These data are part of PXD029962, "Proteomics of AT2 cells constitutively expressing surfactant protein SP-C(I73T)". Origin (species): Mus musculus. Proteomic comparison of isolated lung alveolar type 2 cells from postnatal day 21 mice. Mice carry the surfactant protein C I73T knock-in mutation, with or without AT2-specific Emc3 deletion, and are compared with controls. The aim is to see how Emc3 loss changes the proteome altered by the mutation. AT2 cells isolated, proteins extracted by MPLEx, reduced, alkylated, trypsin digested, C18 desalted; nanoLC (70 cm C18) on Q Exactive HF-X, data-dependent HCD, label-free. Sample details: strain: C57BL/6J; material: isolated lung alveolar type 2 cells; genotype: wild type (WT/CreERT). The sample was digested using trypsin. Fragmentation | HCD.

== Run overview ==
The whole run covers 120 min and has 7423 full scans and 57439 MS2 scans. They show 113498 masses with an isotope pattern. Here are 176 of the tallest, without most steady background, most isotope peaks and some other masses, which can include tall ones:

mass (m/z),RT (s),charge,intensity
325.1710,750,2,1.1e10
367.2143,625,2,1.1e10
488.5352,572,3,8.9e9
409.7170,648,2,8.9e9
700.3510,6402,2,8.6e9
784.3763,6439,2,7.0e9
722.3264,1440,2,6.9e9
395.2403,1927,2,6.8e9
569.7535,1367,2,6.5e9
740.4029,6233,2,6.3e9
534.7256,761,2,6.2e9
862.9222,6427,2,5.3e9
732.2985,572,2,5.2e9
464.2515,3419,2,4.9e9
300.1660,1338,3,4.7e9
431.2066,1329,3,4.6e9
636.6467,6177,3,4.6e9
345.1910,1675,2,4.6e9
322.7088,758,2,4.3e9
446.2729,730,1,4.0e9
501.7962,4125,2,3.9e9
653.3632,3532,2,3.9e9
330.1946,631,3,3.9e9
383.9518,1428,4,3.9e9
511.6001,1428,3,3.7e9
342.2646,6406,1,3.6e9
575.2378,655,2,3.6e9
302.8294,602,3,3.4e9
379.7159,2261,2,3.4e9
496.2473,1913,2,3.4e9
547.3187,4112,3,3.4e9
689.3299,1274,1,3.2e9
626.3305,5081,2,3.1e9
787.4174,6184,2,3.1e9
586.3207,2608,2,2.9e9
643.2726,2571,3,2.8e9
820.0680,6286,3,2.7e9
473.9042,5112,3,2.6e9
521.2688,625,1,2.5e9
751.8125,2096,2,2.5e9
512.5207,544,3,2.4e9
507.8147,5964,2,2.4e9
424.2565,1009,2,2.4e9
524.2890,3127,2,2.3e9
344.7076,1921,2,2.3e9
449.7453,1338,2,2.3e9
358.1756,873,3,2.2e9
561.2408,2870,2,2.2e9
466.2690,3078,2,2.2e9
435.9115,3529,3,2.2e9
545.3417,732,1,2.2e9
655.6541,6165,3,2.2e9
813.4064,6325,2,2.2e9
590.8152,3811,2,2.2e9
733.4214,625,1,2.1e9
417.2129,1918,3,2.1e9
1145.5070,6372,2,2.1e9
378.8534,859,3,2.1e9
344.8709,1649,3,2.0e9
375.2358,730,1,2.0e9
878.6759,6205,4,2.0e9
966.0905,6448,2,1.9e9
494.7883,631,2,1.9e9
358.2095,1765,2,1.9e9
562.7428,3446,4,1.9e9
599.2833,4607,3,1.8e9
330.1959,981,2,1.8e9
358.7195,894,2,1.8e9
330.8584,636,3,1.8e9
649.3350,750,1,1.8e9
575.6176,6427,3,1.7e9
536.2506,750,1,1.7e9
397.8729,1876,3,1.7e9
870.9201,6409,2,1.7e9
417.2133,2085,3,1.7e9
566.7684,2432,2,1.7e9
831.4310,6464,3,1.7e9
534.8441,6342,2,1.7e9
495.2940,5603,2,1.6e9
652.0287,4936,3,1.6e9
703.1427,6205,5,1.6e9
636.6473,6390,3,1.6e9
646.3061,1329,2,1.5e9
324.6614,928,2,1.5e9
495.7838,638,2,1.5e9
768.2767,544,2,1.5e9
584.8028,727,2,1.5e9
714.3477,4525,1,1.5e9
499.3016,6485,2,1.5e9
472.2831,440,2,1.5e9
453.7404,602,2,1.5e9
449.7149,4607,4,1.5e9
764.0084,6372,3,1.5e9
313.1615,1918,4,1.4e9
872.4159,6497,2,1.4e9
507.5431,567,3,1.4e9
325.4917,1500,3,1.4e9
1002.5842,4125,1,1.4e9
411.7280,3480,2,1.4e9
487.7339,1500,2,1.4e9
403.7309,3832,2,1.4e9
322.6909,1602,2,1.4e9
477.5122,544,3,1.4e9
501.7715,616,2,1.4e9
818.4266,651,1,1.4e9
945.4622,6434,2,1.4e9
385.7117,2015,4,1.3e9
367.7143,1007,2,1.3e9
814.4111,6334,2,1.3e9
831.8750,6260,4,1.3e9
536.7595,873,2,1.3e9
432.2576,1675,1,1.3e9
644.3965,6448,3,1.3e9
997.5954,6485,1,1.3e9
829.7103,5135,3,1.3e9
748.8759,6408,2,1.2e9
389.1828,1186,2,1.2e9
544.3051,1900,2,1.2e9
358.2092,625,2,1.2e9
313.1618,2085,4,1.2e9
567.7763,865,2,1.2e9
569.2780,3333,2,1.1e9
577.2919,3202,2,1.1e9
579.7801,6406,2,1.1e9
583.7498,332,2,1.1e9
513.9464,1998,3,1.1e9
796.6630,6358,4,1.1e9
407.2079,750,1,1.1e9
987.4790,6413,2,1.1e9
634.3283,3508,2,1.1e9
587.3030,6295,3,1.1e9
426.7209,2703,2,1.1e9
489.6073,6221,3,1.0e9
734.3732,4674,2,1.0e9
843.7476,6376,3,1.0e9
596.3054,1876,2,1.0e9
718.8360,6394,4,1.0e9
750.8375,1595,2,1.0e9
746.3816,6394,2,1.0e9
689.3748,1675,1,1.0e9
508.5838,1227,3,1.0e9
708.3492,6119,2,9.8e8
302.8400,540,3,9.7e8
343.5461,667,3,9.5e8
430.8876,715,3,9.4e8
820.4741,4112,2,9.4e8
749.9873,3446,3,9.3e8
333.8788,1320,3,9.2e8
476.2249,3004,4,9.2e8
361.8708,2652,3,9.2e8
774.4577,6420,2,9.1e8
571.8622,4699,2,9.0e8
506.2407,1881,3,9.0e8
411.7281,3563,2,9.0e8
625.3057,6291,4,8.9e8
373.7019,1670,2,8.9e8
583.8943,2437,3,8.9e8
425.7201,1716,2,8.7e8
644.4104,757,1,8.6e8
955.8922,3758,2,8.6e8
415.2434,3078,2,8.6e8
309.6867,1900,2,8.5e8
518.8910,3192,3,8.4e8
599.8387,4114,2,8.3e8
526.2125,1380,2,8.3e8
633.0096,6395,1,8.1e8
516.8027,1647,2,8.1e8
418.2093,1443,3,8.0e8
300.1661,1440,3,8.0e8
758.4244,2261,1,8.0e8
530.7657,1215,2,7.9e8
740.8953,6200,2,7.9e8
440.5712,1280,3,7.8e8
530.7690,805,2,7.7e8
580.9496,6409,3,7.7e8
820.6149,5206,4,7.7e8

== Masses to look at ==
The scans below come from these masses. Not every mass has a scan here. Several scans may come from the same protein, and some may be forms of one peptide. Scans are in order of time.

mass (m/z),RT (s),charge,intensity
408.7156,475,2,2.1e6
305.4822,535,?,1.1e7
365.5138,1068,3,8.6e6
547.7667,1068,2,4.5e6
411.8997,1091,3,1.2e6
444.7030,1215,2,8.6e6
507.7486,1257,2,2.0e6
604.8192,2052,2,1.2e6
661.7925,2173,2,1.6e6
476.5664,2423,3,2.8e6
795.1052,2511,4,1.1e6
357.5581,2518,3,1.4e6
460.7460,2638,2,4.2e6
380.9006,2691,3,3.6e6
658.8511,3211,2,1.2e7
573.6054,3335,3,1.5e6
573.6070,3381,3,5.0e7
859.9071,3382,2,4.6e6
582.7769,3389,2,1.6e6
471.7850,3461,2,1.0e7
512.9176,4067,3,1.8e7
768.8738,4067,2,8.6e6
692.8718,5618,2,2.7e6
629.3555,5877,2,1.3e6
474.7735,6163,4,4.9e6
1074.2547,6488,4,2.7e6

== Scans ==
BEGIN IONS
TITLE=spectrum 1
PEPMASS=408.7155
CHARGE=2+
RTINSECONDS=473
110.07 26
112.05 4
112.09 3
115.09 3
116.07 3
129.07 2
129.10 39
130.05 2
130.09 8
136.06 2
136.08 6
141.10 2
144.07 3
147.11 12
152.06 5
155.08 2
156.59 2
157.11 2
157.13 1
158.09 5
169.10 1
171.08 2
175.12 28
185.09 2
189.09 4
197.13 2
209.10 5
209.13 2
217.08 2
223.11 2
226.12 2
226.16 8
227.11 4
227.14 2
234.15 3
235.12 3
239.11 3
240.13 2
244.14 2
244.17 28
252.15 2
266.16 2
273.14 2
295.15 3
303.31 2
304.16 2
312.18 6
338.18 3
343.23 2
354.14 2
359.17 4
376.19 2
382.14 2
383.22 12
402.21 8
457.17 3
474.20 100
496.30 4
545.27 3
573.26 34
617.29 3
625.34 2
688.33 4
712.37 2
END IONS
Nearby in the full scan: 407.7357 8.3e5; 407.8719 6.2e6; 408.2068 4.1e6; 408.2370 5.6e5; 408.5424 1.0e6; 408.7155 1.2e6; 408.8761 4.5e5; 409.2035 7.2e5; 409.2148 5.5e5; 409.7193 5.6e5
Peptide: SRDDVPK
ID confidence: 95%
Alternative assignments: -
Identified fragments: 147.11 -> y1, 244.17 -> y2, 343.23 -> y3, 244.14 -> b2, 359.17 -> b3, 474.20 -> b4, 573.26 -> b5, 129.10 -> y1-H2O, 130.09 -> y1-NH3, 226.16 -> y2-H2O, 227.14 -> y2-NH3, 227.11 -> b2-NH3, 457.17 -> b4-NH3, 545.27 -> a5, 197.13 -> internal VP, 112.09 -> Imm-R-NH3

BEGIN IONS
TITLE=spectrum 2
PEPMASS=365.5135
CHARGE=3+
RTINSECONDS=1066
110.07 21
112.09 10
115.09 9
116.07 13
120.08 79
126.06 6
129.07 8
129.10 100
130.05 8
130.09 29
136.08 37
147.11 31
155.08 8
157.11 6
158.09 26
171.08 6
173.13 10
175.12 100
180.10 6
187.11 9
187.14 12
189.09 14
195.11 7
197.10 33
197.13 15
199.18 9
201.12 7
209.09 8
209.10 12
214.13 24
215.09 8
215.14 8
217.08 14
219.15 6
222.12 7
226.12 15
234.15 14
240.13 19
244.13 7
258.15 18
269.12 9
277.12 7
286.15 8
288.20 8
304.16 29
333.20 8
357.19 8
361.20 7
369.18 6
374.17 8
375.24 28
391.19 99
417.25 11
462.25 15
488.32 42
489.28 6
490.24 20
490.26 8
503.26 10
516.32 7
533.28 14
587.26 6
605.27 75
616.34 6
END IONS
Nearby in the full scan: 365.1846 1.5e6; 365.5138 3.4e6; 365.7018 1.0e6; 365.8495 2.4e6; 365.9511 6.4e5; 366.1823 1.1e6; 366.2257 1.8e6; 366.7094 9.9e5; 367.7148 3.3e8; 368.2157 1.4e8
Peptide: GRFEDVSER
ID confidence: 99%
Alternative assignments: -
Identified fragments: 175.12 -> y1, 304.16 -> y2, 391.19 -> y3, 490.26 -> y4, 214.13 -> b2, 361.20 -> b3, 490.24 -> b4, 605.27 -> b5, 157.11 -> y1-H2O, 158.09 -> y1-NH3, 286.15 -> y2-H2O, 374.17 -> y3-NH3, 197.10 -> b2-NH3, 587.26 -> b5-H2O, 333.20 -> a3, 462.25 -> a4, 187.11 -> internal VS, 189.09 -> internal SE-CO, 217.08 -> internal SE, 277.12 -> internal FE, 112.09 -> Imm-R-NH3, 120.08 -> Imm-F

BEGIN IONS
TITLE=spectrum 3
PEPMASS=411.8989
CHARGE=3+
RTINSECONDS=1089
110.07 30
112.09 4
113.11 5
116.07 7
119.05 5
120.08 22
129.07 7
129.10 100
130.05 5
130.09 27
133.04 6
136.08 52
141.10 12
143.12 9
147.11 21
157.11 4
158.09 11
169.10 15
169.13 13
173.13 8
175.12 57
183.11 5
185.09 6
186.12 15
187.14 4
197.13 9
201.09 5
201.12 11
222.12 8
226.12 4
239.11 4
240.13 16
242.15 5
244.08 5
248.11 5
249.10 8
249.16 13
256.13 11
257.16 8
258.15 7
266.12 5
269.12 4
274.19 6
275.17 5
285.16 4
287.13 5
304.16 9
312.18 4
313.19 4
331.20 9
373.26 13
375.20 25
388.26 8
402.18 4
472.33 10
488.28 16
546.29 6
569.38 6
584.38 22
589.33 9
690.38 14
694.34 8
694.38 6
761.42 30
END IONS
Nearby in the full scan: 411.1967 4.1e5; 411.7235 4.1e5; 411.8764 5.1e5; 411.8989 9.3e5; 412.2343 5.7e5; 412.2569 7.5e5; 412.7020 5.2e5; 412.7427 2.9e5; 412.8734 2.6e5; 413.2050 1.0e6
Peptide: [+57.0215]-LSSKATTLAER
ID confidence: 55%
Alternative assignments: LSSK[+57.0215]ATTLAER - 20%
Identified fragments (top candidate): 175.12 -> y1, 304.16 -> y2, 375.20 -> y3, 488.28 -> y4, 589.33 -> y5, 690.38 -> y6, 761.42 -> y7, 258.15 -> b2, 157.11 -> y1-H2O, 158.09 -> y1-NH3, 287.13 -> y2-NH3, 240.13 -> b2-H2O, 143.12 -> a1, 112.09 -> Imm-R-NH3

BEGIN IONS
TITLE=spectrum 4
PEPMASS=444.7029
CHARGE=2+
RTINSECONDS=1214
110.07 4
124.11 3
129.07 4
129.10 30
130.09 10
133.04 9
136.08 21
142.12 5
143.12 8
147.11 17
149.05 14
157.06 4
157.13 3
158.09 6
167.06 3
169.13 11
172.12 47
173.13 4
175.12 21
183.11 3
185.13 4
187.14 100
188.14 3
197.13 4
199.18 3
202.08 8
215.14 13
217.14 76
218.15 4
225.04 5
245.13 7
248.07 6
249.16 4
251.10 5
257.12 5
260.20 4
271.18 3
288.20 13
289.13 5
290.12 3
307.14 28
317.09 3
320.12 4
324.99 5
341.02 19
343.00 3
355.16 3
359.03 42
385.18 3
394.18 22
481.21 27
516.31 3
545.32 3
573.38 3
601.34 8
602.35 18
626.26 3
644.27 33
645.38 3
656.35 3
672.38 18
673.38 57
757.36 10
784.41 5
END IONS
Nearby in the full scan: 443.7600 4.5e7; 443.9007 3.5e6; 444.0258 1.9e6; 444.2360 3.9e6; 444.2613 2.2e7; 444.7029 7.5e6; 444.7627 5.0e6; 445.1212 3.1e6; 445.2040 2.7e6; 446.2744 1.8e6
Peptide: MLYSSC[+57.0215]K
ID confidence: 99%
Alternative assignments: -
Identified fragments: 147.11 -> y1, 307.14 -> y2, 394.18 -> y3, 481.21 -> y4, 644.27 -> y5, 757.36 -> y6, 245.13 -> b2, 129.10 -> y1-H2O, 130.09 -> y1-NH3, 289.13 -> y2-H2O, 290.12 -> y2-NH3, 626.26 -> y5-H2O, 217.14 -> a2, 133.04 -> Imm-C(cam), 136.08 -> Imm-Y

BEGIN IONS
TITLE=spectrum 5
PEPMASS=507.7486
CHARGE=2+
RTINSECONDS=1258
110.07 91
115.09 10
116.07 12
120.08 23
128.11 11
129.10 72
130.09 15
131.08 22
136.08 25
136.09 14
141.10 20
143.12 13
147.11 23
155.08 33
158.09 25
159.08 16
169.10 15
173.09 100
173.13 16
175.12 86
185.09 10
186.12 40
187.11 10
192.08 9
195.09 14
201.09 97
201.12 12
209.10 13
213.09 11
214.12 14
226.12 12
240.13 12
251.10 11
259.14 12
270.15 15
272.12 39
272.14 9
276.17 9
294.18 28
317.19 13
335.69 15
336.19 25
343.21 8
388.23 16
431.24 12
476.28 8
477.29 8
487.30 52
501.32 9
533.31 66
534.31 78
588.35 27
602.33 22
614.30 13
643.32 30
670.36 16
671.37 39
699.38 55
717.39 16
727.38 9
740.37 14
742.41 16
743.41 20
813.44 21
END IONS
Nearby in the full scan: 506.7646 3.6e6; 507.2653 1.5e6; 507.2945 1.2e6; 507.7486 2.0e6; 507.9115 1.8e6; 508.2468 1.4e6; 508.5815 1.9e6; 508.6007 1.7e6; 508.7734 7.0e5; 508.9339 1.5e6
Peptide: AEDPDGLAAR
ID confidence: 99%
Alternative assignments: -
Identified fragments: 175.12 -> y1, 317.19 -> y3, 487.30 -> y5, 602.33 -> y6, 699.38 -> y7, 201.09 -> b2, 158.09 -> y1-NH3, 173.09 -> a2

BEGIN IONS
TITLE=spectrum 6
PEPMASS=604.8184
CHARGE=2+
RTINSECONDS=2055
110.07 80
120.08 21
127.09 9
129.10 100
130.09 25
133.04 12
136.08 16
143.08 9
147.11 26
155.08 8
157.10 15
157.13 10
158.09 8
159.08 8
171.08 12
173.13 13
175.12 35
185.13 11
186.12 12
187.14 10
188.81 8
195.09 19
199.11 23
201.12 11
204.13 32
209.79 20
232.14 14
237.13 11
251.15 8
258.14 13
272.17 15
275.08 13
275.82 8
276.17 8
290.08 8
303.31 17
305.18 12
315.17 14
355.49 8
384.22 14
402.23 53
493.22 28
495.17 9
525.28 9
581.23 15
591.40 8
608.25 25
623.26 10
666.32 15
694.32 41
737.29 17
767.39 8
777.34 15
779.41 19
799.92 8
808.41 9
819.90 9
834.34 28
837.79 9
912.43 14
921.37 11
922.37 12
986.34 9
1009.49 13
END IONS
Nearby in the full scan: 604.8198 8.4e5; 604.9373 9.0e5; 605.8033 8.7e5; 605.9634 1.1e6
Peptide: HGEEQLIPTGK
ID confidence: 99%
Alternative assignments: -
Identified fragments: 147.11 -> y1, 204.13 -> y2, 305.18 -> y3, 402.23 -> y4, 195.09 -> b2, 581.23 -> b5, 694.32 -> b6, 129.10 -> y1-H2O, 130.09 -> y1-NH3, 186.12 -> y2-H2O, 384.22 -> y4-H2O, 666.32 -> a6, 110.07 -> Imm-H
Looks chimeric with: KNC[+57.0215]GYPGISPEDC[+57.0215]ASR (3+), giving 175.12 -> y1, 493.22 -> y4, 608.25 -> y5, 623.26 -> b5, 737.29 -> y6, 777.34 -> b7, 834.34 -> y7, 921.37 -> y8

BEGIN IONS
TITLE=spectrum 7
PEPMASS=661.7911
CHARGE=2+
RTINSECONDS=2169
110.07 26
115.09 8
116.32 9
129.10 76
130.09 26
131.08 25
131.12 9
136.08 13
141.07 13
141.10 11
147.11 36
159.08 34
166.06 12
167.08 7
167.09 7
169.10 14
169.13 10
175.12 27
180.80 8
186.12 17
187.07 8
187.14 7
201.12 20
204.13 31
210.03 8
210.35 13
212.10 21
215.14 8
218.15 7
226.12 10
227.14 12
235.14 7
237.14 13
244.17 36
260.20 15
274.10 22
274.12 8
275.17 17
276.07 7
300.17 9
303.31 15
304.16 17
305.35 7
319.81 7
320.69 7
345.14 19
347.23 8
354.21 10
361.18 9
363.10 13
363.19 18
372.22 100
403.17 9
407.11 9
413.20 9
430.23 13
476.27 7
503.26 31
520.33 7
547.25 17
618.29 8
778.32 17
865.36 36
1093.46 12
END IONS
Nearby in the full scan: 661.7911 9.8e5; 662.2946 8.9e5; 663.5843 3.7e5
Peptide: ASADLSC[+57.0215]DMPAGK
ID confidence: 99%
Alternative assignments: -
Identified fragments: 147.11 -> y1, 204.13 -> y2, 275.17 -> y3, 372.22 -> y4, 503.26 -> y5, 618.29 -> y6, 778.32 -> y7, 865.36 -> y8, 1093.46 -> y10, 159.08 -> b2, 345.14 -> b4, 129.10 -> y1-H2O, 130.09 -> y1-NH3, 186.12 -> y2-H2O, 354.21 -> y4-H2O, 141.07 -> b2-H2O, 212.10 -> b3-H2O, 131.08 -> a2, 226.12 -> internal PAG, 274.10 -> internal SAD, 363.10 -> internal SC[+57.0215]D, 407.11 -> internal C[+57.0215]DM

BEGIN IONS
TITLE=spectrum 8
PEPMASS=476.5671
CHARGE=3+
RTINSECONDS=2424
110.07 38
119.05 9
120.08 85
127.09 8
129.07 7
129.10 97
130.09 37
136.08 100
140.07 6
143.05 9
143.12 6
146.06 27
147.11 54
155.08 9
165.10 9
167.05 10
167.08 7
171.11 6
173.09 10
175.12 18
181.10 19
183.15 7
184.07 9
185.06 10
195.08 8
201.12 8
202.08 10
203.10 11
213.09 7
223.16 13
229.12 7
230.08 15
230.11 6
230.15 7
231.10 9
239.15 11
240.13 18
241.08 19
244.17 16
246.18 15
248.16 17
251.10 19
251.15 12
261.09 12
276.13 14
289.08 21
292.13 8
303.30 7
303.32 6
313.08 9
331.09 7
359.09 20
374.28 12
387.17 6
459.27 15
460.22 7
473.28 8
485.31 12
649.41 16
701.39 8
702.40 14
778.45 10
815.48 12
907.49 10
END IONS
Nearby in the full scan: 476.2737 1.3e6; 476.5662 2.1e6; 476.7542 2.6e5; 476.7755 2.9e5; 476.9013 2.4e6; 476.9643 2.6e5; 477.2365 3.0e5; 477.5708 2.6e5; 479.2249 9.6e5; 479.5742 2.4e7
Peptide: NDYQEEFQKVK
ID confidence: 99%
Alternative assignments: -
Identified fragments: 147.11 -> y1, 246.18 -> y2, 374.28 -> y3, 649.41 -> y5, 778.45 -> y6, 907.49 -> y7, 230.08 -> b2, 129.10 -> y1-H2O, 130.09 -> y1-NH3, 485.31 -> y4-NH3, 202.08 -> a2, 120.08 -> Imm-F, 136.08 -> Imm-Y

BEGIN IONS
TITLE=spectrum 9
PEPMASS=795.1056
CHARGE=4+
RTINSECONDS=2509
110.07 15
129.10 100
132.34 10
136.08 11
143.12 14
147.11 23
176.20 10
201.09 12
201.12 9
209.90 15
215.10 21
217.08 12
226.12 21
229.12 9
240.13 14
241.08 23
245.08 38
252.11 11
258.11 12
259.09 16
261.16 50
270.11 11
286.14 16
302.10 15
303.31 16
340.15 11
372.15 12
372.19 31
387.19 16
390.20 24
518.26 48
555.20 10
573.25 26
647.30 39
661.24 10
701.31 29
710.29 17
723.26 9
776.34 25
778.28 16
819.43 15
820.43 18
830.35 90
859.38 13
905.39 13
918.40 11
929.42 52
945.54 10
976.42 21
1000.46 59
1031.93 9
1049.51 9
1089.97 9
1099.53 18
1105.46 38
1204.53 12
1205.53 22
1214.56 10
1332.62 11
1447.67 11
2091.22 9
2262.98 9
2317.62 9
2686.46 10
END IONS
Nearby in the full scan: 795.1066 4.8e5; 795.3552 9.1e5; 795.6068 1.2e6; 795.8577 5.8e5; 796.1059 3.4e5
Peptide: KEEGEQEVAVDEGSDENKVEAEEEGAENK
ID confidence: 99%
Alternative assignments: -
Identified fragments: 147.11 -> y1, 261.16 -> y2, 390.20 -> y3, 518.26 -> y5, 647.30 -> y6, 776.34 -> y7, 905.39 -> y8, 976.42 -> y9, 1105.46 -> y10, 1204.53 -> y11, 1332.62 -> y12, 387.19 -> b3, 573.25 -> b5, 701.31 -> b6, 830.35 -> b7, 929.42 -> b8, 1000.46 -> b9, 1099.53 -> b10, 1214.56 -> b11, 129.10 -> y1-H2O, 372.19 -> y3-H2O, 240.13 -> b2-H2O, 201.09 -> internal EA, 201.12 -> internal EV-CO, 215.10 -> internal VD, 217.08 -> internal DE-CO, 229.12 -> internal EV, 241.08 -> internal EE-H2O, 245.08 -> internal DE, 258.11 -> internal EQ, 259.09 -> internal EE, 286.14 -> internal AVD, 302.10 -> internal DEG, 372.15 -> internal GAEN

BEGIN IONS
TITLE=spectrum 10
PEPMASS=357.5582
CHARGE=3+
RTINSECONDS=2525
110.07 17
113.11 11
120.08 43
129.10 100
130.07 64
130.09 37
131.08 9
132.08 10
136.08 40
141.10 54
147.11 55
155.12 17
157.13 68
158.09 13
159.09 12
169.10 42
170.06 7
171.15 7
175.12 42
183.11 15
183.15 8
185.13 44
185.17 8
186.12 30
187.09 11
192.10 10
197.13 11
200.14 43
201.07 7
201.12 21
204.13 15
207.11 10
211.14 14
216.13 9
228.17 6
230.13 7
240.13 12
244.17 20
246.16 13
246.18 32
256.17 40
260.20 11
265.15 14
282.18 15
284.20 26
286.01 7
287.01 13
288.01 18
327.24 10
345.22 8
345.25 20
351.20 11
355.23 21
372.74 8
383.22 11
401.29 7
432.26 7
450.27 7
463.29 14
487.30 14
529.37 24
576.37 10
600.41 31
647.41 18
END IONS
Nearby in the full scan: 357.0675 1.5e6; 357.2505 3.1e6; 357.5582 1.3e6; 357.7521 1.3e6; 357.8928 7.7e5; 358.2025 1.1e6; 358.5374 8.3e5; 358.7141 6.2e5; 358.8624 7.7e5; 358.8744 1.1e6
Peptide: NIVPALTSKK
ID confidence: 90%
Alternative assignments: -
Identified fragments: 147.11 -> y1, 463.29 -> y4, 576.37 -> y5, 647.41 -> y6, 372.74 -> y7++, 129.10 -> y1-H2O, 130.09 -> y1-NH3, 200.14 -> a2

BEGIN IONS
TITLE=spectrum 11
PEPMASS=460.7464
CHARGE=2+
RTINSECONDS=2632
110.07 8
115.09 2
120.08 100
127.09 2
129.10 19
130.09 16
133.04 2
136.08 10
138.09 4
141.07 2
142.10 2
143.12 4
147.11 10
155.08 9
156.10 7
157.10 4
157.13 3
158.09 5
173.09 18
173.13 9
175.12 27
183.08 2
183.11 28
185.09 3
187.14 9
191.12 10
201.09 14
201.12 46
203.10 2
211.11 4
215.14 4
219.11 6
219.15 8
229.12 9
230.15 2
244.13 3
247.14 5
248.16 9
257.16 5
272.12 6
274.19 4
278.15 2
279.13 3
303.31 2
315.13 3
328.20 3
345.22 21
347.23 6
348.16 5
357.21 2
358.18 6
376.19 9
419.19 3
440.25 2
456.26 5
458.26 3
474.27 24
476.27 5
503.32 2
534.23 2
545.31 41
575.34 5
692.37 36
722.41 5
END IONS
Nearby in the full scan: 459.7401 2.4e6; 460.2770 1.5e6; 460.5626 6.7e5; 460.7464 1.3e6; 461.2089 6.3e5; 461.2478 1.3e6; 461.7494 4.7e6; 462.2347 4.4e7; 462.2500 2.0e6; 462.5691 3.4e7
Peptide: EVFAEAVR
ID confidence: 99%
Alternative assignments: -
Identified fragments: 175.12 -> y1, 274.19 -> y2, 345.22 -> y3, 474.27 -> y4, 545.31 -> y5, 692.37 -> y6, 229.12 -> b2, 376.19 -> b3, 158.09 -> y1-NH3, 257.16 -> y2-NH3, 328.20 -> y3-NH3, 456.26 -> y4-H2O, 211.11 -> b2-H2O, 358.18 -> b3-H2O, 201.12 -> a2, 173.09 -> internal AE-CO, 183.08 -> internal AE-H2O, 191.12 -> internal FA-CO, 201.09 -> internal AE, 219.11 -> internal FA, 219.15 -> internal VF-CO, 247.14 -> internal VF, 272.12 -> internal AEA, 348.16 -> internal FAE, 419.19 -> internal FAEA, 120.08 -> Imm-F

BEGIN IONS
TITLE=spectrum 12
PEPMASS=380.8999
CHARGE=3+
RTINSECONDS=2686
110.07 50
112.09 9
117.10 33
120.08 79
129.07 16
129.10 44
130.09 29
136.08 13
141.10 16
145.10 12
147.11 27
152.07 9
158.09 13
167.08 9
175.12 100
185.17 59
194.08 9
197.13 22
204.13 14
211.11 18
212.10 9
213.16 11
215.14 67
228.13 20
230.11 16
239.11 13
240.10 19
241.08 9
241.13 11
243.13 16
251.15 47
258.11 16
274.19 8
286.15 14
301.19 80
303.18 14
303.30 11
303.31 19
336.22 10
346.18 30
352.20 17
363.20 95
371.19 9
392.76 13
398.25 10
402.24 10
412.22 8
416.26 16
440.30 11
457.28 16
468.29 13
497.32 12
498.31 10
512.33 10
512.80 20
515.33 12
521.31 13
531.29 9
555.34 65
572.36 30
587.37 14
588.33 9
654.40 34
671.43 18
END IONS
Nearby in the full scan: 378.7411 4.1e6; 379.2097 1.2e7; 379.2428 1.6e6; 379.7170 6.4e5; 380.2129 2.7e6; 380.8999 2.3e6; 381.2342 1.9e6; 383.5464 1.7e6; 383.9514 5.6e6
Peptide: VQEIVGALRR
ID confidence: 99%
Alternative assignments: -
Identified fragments: 175.12 -> y1, 572.36 -> y5, 671.43 -> y6, 336.22 -> y6++, 392.76 -> y7++, 457.28 -> y8++, 521.31 -> y9++, 228.13 -> b2, 158.09 -> y1-NH3, 498.31 -> y4-NH3, 555.34 -> y5-NH3, 654.40 -> y6-NH3, 512.80 -> y9-NH3++, 211.11 -> b2-NH3, 371.19 -> internal QEI, 398.25 -> internal GALR, 112.09 -> Imm-R-NH3

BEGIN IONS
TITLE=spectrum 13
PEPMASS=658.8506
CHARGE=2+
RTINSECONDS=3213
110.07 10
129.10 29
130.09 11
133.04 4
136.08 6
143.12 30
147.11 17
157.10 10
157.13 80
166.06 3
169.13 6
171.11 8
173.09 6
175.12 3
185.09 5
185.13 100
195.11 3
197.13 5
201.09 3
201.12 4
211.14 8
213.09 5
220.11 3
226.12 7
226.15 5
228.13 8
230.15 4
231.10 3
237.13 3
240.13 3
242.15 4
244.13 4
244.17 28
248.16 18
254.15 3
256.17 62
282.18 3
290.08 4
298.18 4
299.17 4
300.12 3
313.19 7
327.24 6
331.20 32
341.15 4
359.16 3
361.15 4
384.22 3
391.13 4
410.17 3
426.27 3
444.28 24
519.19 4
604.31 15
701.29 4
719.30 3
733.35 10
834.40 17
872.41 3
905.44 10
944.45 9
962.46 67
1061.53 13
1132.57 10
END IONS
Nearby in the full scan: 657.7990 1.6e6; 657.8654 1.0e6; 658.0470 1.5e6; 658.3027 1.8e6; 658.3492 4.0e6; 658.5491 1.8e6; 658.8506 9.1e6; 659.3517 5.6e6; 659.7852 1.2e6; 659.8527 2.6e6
Peptide: ALAVGATEC[+57.0215]ISPK
ID confidence: 99%
Alternative assignments: -
Identified fragments: 147.11 -> y1, 244.17 -> y2, 331.20 -> y3, 444.28 -> y4, 604.31 -> y5, 733.35 -> y6, 834.40 -> y7, 905.44 -> y8, 962.46 -> y9, 1061.53 -> y10, 1132.57 -> y11, 185.13 -> b2, 256.17 -> b3, 129.10 -> y1-H2O, 130.09 -> y1-NH3, 226.15 -> y2-H2O, 313.19 -> y3-H2O, 426.27 -> y4-H2O, 944.45 -> y9-H2O, 157.13 -> a2, 143.12 -> internal AV-CO, 157.10 -> internal VG, 171.11 -> internal AV, 173.09 -> internal AT, 185.09 -> internal SP, 201.12 -> internal IS, 213.09 -> internal TE-H2O, 228.13 -> internal AVG, 231.10 -> internal TE, 290.08 -> internal EC[+57.0215], 298.18 -> internal ISP, 299.17 -> internal AVGA, 359.16 -> internal GATE, 361.15 -> internal C[+57.0215]IS, 391.13 -> internal TEC[+57.0215], 133.04 -> Imm-C(cam)

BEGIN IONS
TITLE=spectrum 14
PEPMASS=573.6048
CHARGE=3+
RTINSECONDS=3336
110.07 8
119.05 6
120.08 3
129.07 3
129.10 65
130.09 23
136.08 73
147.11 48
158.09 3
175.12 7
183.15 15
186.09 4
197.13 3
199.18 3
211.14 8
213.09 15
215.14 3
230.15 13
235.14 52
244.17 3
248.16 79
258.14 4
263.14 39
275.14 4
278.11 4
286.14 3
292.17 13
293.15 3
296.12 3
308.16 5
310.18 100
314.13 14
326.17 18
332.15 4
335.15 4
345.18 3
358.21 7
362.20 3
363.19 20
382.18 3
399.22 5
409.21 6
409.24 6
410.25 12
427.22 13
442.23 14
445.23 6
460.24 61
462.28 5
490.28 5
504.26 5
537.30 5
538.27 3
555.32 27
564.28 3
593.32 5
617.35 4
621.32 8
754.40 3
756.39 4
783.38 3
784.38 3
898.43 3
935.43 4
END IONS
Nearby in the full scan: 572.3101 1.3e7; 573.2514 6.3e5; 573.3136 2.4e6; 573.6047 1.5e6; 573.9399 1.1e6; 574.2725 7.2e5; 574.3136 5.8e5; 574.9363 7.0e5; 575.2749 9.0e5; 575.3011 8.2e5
Peptide: RFSVMYNEQMASQK
ID confidence: 98%
Alternative assignments: -
Identified fragments: 147.11 -> y1, 362.20 -> y3, 564.28 -> y5, 935.43 -> y8, 490.28 -> b4, 621.32 -> b5, 784.38 -> b6, 898.43 -> b7, 129.10 -> y1-H2O, 130.09 -> y1-NH3, 258.14 -> y2-NH3, 345.18 -> y3-NH3, 462.28 -> a4, 593.32 -> a5, 756.39 -> a6, 120.08 -> Imm-F, 136.08 -> Imm-Y

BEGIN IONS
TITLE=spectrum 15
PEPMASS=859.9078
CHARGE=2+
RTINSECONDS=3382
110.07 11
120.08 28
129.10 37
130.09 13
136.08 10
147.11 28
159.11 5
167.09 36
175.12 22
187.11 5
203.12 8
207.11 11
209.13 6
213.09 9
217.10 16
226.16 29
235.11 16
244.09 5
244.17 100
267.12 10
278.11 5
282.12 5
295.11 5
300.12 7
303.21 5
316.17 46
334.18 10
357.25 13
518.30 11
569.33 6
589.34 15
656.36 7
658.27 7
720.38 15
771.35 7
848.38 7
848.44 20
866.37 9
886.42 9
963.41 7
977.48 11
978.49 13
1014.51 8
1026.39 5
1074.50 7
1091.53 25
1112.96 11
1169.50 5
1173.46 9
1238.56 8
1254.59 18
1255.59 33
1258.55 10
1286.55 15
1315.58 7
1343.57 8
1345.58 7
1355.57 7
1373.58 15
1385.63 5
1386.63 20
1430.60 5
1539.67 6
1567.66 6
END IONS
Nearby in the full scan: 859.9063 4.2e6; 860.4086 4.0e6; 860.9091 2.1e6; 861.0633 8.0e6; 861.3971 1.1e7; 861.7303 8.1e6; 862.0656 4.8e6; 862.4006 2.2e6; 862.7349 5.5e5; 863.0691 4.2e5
Peptide: FSVMYNEQMASQKR
ID confidence: 99%
Alternative assignments: -
Identified fragments: 175.12 -> y1, 303.21 -> y2, 518.30 -> y4, 589.34 -> y5, 720.38 -> y6, 848.44 -> y7, 977.48 -> y8, 1091.53 -> y9, 1254.59 -> y10, 1385.63 -> y11, 235.11 -> b2, 334.18 -> b3, 1074.50 -> y9-NH3, 217.10 -> b2-H2O, 316.17 -> b3-H2O, 207.11 -> a2, 120.08 -> Imm-F, 136.08 -> Imm-Y, 978.49 -> y8 isotope

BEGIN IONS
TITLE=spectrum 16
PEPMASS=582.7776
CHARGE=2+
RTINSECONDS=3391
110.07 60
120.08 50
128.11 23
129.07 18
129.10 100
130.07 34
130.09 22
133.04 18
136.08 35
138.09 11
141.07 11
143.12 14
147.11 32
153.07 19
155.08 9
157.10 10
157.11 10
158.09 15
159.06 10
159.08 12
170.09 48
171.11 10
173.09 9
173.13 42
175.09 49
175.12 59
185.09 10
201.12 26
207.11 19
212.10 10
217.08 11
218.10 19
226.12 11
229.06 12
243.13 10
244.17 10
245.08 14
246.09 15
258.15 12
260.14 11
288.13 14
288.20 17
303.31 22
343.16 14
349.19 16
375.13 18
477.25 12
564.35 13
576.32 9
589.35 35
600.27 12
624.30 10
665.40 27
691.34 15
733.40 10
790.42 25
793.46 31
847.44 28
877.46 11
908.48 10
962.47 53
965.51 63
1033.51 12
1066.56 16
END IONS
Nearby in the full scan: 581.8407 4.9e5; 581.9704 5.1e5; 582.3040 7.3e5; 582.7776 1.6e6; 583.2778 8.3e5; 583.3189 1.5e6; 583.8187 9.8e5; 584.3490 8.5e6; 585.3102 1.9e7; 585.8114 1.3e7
Peptide: MADGGGSPFLGR
ID confidence: 95%
Alternative assignments: -
Identified fragments: 175.12 -> y1, 589.35 -> y5, 733.40 -> y7, 790.42 -> y8, 847.44 -> y9, 962.47 -> y10, 1033.51 -> y11, 375.13 -> b4, 157.11 -> y1-H2O, 158.09 -> y1-NH3, 175.09 -> a2, 120.08 -> Imm-F
Looks chimeric with: NMEVDVQAMK (2+), giving 147.11 -> y1, 246.09 -> b2, 349.19 -> y3, 477.25 -> y4, 576.32 -> y5, 691.34 -> y6

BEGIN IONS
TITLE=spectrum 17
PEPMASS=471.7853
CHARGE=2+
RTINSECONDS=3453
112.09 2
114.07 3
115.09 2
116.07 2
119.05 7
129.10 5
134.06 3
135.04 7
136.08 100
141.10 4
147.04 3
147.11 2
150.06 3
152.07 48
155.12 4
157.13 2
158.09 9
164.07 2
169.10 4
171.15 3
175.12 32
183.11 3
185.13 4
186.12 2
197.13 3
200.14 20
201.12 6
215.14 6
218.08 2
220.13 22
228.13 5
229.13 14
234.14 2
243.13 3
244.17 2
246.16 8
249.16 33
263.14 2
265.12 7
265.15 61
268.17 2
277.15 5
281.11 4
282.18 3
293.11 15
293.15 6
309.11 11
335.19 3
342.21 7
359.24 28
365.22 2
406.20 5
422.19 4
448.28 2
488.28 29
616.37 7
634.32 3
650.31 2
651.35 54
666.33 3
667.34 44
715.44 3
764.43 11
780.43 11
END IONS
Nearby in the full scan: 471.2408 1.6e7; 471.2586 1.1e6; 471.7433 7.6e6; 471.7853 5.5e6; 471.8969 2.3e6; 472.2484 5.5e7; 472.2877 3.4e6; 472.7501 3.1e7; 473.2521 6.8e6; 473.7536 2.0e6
Against scan 10, the neutral mass is about 128.10 Da lighter. Shared peaks include that scan's y1. Shifted by that mass: scan 10's y4 to 335.19 (y3 here), y5 to 448.28 (y4 here).
Peptide: NIVPALTSK
ID confidence: 90%
Alternative assignments: -
Identified fragments: 147.11 -> y1, 234.14 -> y2, 335.19 -> y3, 448.28 -> y4, 616.37 -> y6, 715.44 -> y7, 228.13 -> b2, 129.10 -> y1-H2O, 200.14 -> a2

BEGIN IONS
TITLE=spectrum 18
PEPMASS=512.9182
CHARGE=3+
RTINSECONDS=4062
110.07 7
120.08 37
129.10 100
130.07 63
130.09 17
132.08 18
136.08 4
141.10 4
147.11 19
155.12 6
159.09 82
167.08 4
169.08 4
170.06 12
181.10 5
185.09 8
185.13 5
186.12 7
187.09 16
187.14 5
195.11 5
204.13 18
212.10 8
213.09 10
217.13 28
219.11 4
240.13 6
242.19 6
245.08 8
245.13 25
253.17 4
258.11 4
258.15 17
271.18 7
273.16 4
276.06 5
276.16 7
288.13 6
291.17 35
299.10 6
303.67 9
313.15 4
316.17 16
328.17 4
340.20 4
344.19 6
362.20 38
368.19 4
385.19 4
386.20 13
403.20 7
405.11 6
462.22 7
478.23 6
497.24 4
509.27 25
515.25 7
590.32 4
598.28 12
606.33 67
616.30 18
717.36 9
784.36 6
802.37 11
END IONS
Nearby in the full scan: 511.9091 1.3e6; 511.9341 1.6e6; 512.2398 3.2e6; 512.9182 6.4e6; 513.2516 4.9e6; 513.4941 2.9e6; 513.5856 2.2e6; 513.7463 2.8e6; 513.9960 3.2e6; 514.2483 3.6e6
Peptide: KAADETWEPFASGK
ID confidence: 99%
Alternative assignments: -
Identified fragments: 147.11 -> y1, 204.13 -> y2, 291.17 -> y3, 362.20 -> y4, 509.27 -> y5, 606.33 -> y6, 303.67 -> y6++, 271.18 -> b3, 386.20 -> b4, 515.25 -> b5, 616.30 -> b6, 802.37 -> b7, 129.10 -> y1-H2O, 130.09 -> y1-NH3, 186.12 -> y2-H2O, 273.16 -> y3-H2O, 344.19 -> y4-H2O, 717.36 -> y7-H2O, 253.17 -> b3-H2O, 185.09 -> b4-NH3++, 497.24 -> b5-H2O, 598.28 -> b6-H2O, 784.36 -> b7-H2O, 217.13 -> internal PF-CO, 219.11 -> internal FA, 245.08 -> internal DE, 245.13 -> internal PF, 258.11 -> internal AAD, 288.13 -> internal TW, 316.17 -> internal PFA, 403.20 -> internal PFAS, 120.08 -> Imm-F, 159.09 -> Imm-W

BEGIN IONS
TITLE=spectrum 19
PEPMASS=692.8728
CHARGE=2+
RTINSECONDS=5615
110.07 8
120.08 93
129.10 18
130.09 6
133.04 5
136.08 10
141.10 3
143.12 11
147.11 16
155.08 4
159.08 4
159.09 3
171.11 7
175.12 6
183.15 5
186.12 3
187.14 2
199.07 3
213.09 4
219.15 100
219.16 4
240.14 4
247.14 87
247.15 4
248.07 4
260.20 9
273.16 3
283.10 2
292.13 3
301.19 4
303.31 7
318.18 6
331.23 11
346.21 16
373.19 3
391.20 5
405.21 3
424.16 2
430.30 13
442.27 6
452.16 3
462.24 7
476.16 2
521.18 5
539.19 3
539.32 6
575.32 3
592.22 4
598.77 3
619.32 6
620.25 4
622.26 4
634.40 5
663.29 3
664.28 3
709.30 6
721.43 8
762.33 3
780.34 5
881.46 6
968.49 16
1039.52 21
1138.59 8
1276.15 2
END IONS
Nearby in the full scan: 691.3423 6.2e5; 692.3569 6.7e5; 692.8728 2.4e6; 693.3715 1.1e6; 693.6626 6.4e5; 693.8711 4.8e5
Peptide: VFVASC[+57.0215]SGFVAIK
ID confidence: 99%
Alternative assignments: -
Identified fragments: 147.11 -> y1, 260.20 -> y2, 331.23 -> y3, 430.30 -> y4, 634.40 -> y6, 721.43 -> y7, 881.46 -> y8, 968.49 -> y9, 1039.52 -> y10, 1138.59 -> y11, 247.14 -> b2, 346.21 -> b3, 129.10 -> y1-H2O, 130.09 -> y1-NH3, 219.15 -> a2, 143.12 -> internal VA-CO, 159.08 -> internal AS, 171.11 -> internal VA, 248.07 -> internal SC[+57.0215], 292.13 -> internal SGF, 318.18 -> internal FVA, 391.20 -> internal SGFV, 405.21 -> internal FVAS, 452.16 -> internal C[+57.0215]SGF, 120.08 -> Imm-F, 133.04 -> Imm-C(cam)

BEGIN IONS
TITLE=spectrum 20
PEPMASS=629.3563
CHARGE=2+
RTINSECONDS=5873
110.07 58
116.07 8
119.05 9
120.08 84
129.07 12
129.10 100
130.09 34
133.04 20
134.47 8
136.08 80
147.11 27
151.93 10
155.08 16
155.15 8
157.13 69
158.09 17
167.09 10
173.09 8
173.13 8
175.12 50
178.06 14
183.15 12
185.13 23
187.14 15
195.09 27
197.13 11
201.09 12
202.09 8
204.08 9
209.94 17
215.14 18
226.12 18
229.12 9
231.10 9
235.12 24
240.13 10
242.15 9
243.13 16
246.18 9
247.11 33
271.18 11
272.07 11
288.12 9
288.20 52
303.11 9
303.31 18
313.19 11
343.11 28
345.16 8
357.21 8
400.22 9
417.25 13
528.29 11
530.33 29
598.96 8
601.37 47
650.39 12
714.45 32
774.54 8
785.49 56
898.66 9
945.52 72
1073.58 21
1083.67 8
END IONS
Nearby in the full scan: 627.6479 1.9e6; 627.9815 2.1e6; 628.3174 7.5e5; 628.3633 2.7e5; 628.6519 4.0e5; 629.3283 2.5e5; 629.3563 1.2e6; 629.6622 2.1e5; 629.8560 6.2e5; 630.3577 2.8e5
Peptide: ALQC[+57.0215]ALALEIR
ID confidence: 99%
Alternative assignments: -
Identified fragments: 175.12 -> y1, 288.20 -> y2, 417.25 -> y3, 530.33 -> y4, 601.37 -> y5, 714.45 -> y6, 785.49 -> y7, 945.52 -> y8, 1073.58 -> y9, 185.13 -> b2, 313.19 -> b3, 158.09 -> y1-NH3, 271.18 -> y2-NH3, 400.22 -> y3-NH3, 528.29 -> y9-H2O++, 157.13 -> a2, 345.16 -> internal C[+57.0215]AL, 133.04 -> Imm-C(cam)

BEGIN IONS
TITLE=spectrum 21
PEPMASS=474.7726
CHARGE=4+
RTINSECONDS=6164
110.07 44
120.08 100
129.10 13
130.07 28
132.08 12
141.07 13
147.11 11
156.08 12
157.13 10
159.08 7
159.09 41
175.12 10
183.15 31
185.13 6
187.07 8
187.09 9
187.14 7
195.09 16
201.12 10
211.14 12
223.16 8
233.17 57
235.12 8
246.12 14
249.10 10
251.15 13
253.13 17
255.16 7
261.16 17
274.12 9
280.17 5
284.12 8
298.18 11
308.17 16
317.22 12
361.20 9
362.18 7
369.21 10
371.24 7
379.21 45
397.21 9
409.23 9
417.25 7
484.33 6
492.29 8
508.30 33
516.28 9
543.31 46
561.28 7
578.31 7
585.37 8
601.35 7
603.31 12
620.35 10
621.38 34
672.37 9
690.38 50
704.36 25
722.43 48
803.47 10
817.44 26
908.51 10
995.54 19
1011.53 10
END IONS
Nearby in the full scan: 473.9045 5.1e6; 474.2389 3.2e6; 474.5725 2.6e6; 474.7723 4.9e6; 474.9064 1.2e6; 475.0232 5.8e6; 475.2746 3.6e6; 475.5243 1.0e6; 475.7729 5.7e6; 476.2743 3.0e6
Peptide: LQHIQAPLSWTLVRPH
ID confidence: 99%
Alternative assignments: -
Identified fragments: 156.08 -> y1, 253.13 -> y2, 409.23 -> y3, 508.30 -> y4, 621.38 -> y5, 722.43 -> y6, 908.51 -> y7, 995.54 -> y8, 379.21 -> b3, 492.29 -> b4, 620.35 -> b5, 235.12 -> y2-H2O, 361.20 -> b3-H2O, 362.18 -> b3-NH3, 280.17 -> internal PLS-H2O, 298.18 -> internal PLS, 369.21 -> internal APLS, 110.07 -> Imm-H, 159.09 -> Imm-W

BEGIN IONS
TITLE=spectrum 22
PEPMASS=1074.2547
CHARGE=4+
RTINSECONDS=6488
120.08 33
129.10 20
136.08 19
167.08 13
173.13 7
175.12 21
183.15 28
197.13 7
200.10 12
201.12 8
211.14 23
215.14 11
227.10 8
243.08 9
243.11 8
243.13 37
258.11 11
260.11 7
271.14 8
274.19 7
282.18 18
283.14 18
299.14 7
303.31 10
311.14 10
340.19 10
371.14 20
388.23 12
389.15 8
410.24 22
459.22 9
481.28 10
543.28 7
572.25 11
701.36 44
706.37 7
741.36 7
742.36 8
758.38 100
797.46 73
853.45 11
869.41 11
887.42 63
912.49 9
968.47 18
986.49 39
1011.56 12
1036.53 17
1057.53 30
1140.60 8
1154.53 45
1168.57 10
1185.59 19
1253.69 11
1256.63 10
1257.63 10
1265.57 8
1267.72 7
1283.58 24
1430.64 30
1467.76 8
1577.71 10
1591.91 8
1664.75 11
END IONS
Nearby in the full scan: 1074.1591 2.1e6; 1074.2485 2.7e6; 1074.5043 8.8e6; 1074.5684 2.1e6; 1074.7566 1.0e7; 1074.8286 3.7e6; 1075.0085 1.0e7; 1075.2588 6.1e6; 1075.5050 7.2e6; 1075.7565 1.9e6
Peptide: EMQENDASMQNVVFDYLHATAFQGTPLAQAVEGPSENVR
ID confidence: 90%
Alternative assignments: -
Identified fragments: 175.12 -> y1, 274.19 -> y2, 388.23 -> y3, 701.36 -> y6, 758.38 -> y7, 887.42 -> y8, 986.49 -> y9, 1057.53 -> y10, 1185.59 -> y11, 1256.63 -> y12, 1036.53 -> y20++, 389.15 -> b3, 741.36 -> y7-NH3, 869.41 -> y8-H2O, 1168.57 -> y11-NH3, 243.08 -> b2-H2O, 371.14 -> b3-H2O, 183.15 -> internal PL-CO, 200.10 -> internal AQ, 211.14 -> internal PL, 243.11 -> internal QN, 258.11 -> internal QE, 260.11 -> internal MQ, 271.14 -> internal AQA, 282.18 -> internal PLA, 410.24 -> internal PLAQ, 481.28 -> internal PLAQA, 120.08 -> Imm-F, 136.08 -> Imm-Y, 1257.63 -> y12 isotope

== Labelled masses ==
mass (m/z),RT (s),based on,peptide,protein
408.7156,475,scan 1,SRDDVPK,Adh7
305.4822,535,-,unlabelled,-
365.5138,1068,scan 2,GRFEDVSER,Gss
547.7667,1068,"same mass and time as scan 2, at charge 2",GRFEDVSER,Gss
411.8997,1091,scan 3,[+57.0215]-LSSKATTLAER (uncertain),"Serpinh1, if the peptide is right"
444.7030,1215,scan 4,MLYSSC[+57.0215]K,Twf1 (or a close relative)
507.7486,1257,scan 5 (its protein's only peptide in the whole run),AEDPDGLAAR,Kank3 (rests on one peptide)
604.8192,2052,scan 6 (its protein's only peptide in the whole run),HGEEQLIPTGK,Erich3 (rests on one peptide)
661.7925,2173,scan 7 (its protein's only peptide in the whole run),ASADLSC[+57.0215]DMPAGK,Gm12695 (rests on one peptide)
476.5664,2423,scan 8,NDYQEEFQKVK,Rnpep
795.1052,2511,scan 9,KEEGEQEVAVDEGSDENKVEAEEEGAENK,Hmgn5
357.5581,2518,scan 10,NIVPALTSKK,Naxd
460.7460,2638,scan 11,EVFAEAVR,Rhog
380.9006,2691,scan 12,VQEIVGALRR,Nt5c3b
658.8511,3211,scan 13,ALAVGATEC[+57.0215]ISPK,Adh7
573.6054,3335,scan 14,RFSVMYNEQMASQK,Tmt1a
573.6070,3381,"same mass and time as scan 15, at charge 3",FSVMYNEQMASQKR,Tmt1a
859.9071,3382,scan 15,FSVMYNEQMASQKR,Tmt1a
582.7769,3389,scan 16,MADGGGSPFLGR,Sorbs3
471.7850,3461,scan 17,NIVPALTSK,Naxd
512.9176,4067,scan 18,KAADETWEPFASGK,"TTR of Bos taurus, a contaminant"
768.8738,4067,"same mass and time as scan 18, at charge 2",KAADETWEPFASGK,"TTR of Bos taurus, a contaminant"
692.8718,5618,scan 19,VFVASC[+57.0215]SGFVAIK,Sh3bgrl2
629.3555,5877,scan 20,ALQC[+57.0215]ALALEIR,Spata6
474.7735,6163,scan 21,LQHIQAPLSWTLVRPH,Tmt1a
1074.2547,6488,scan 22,EMQENDASMQNVVFDYLHATAFQGTPLAQAVEGPSENVR,Uqcrc1

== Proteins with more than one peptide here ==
- Scans 1 and 13: 2 peptides of All-trans-retinol dehydrogenase [NAD(+)] ADH7 (Adh7, Q64437). These scans cover residues 232-244 and 324-330 of its 374 residues.
- Scans 10 and 17: 2 peptides of ATP-dependent (S)-NAD(P)H-hydrate dehydratase (Naxd, Q9CZ42). These scans cover residues 55-64 of its 343 residues.
- Scans 14, 15 and 21: 3 peptides of Methyltransferase like 7A1 (Tmt1a, Q8C6B0). These scans cover residues 42-56 and 222-237 of its 244 residues.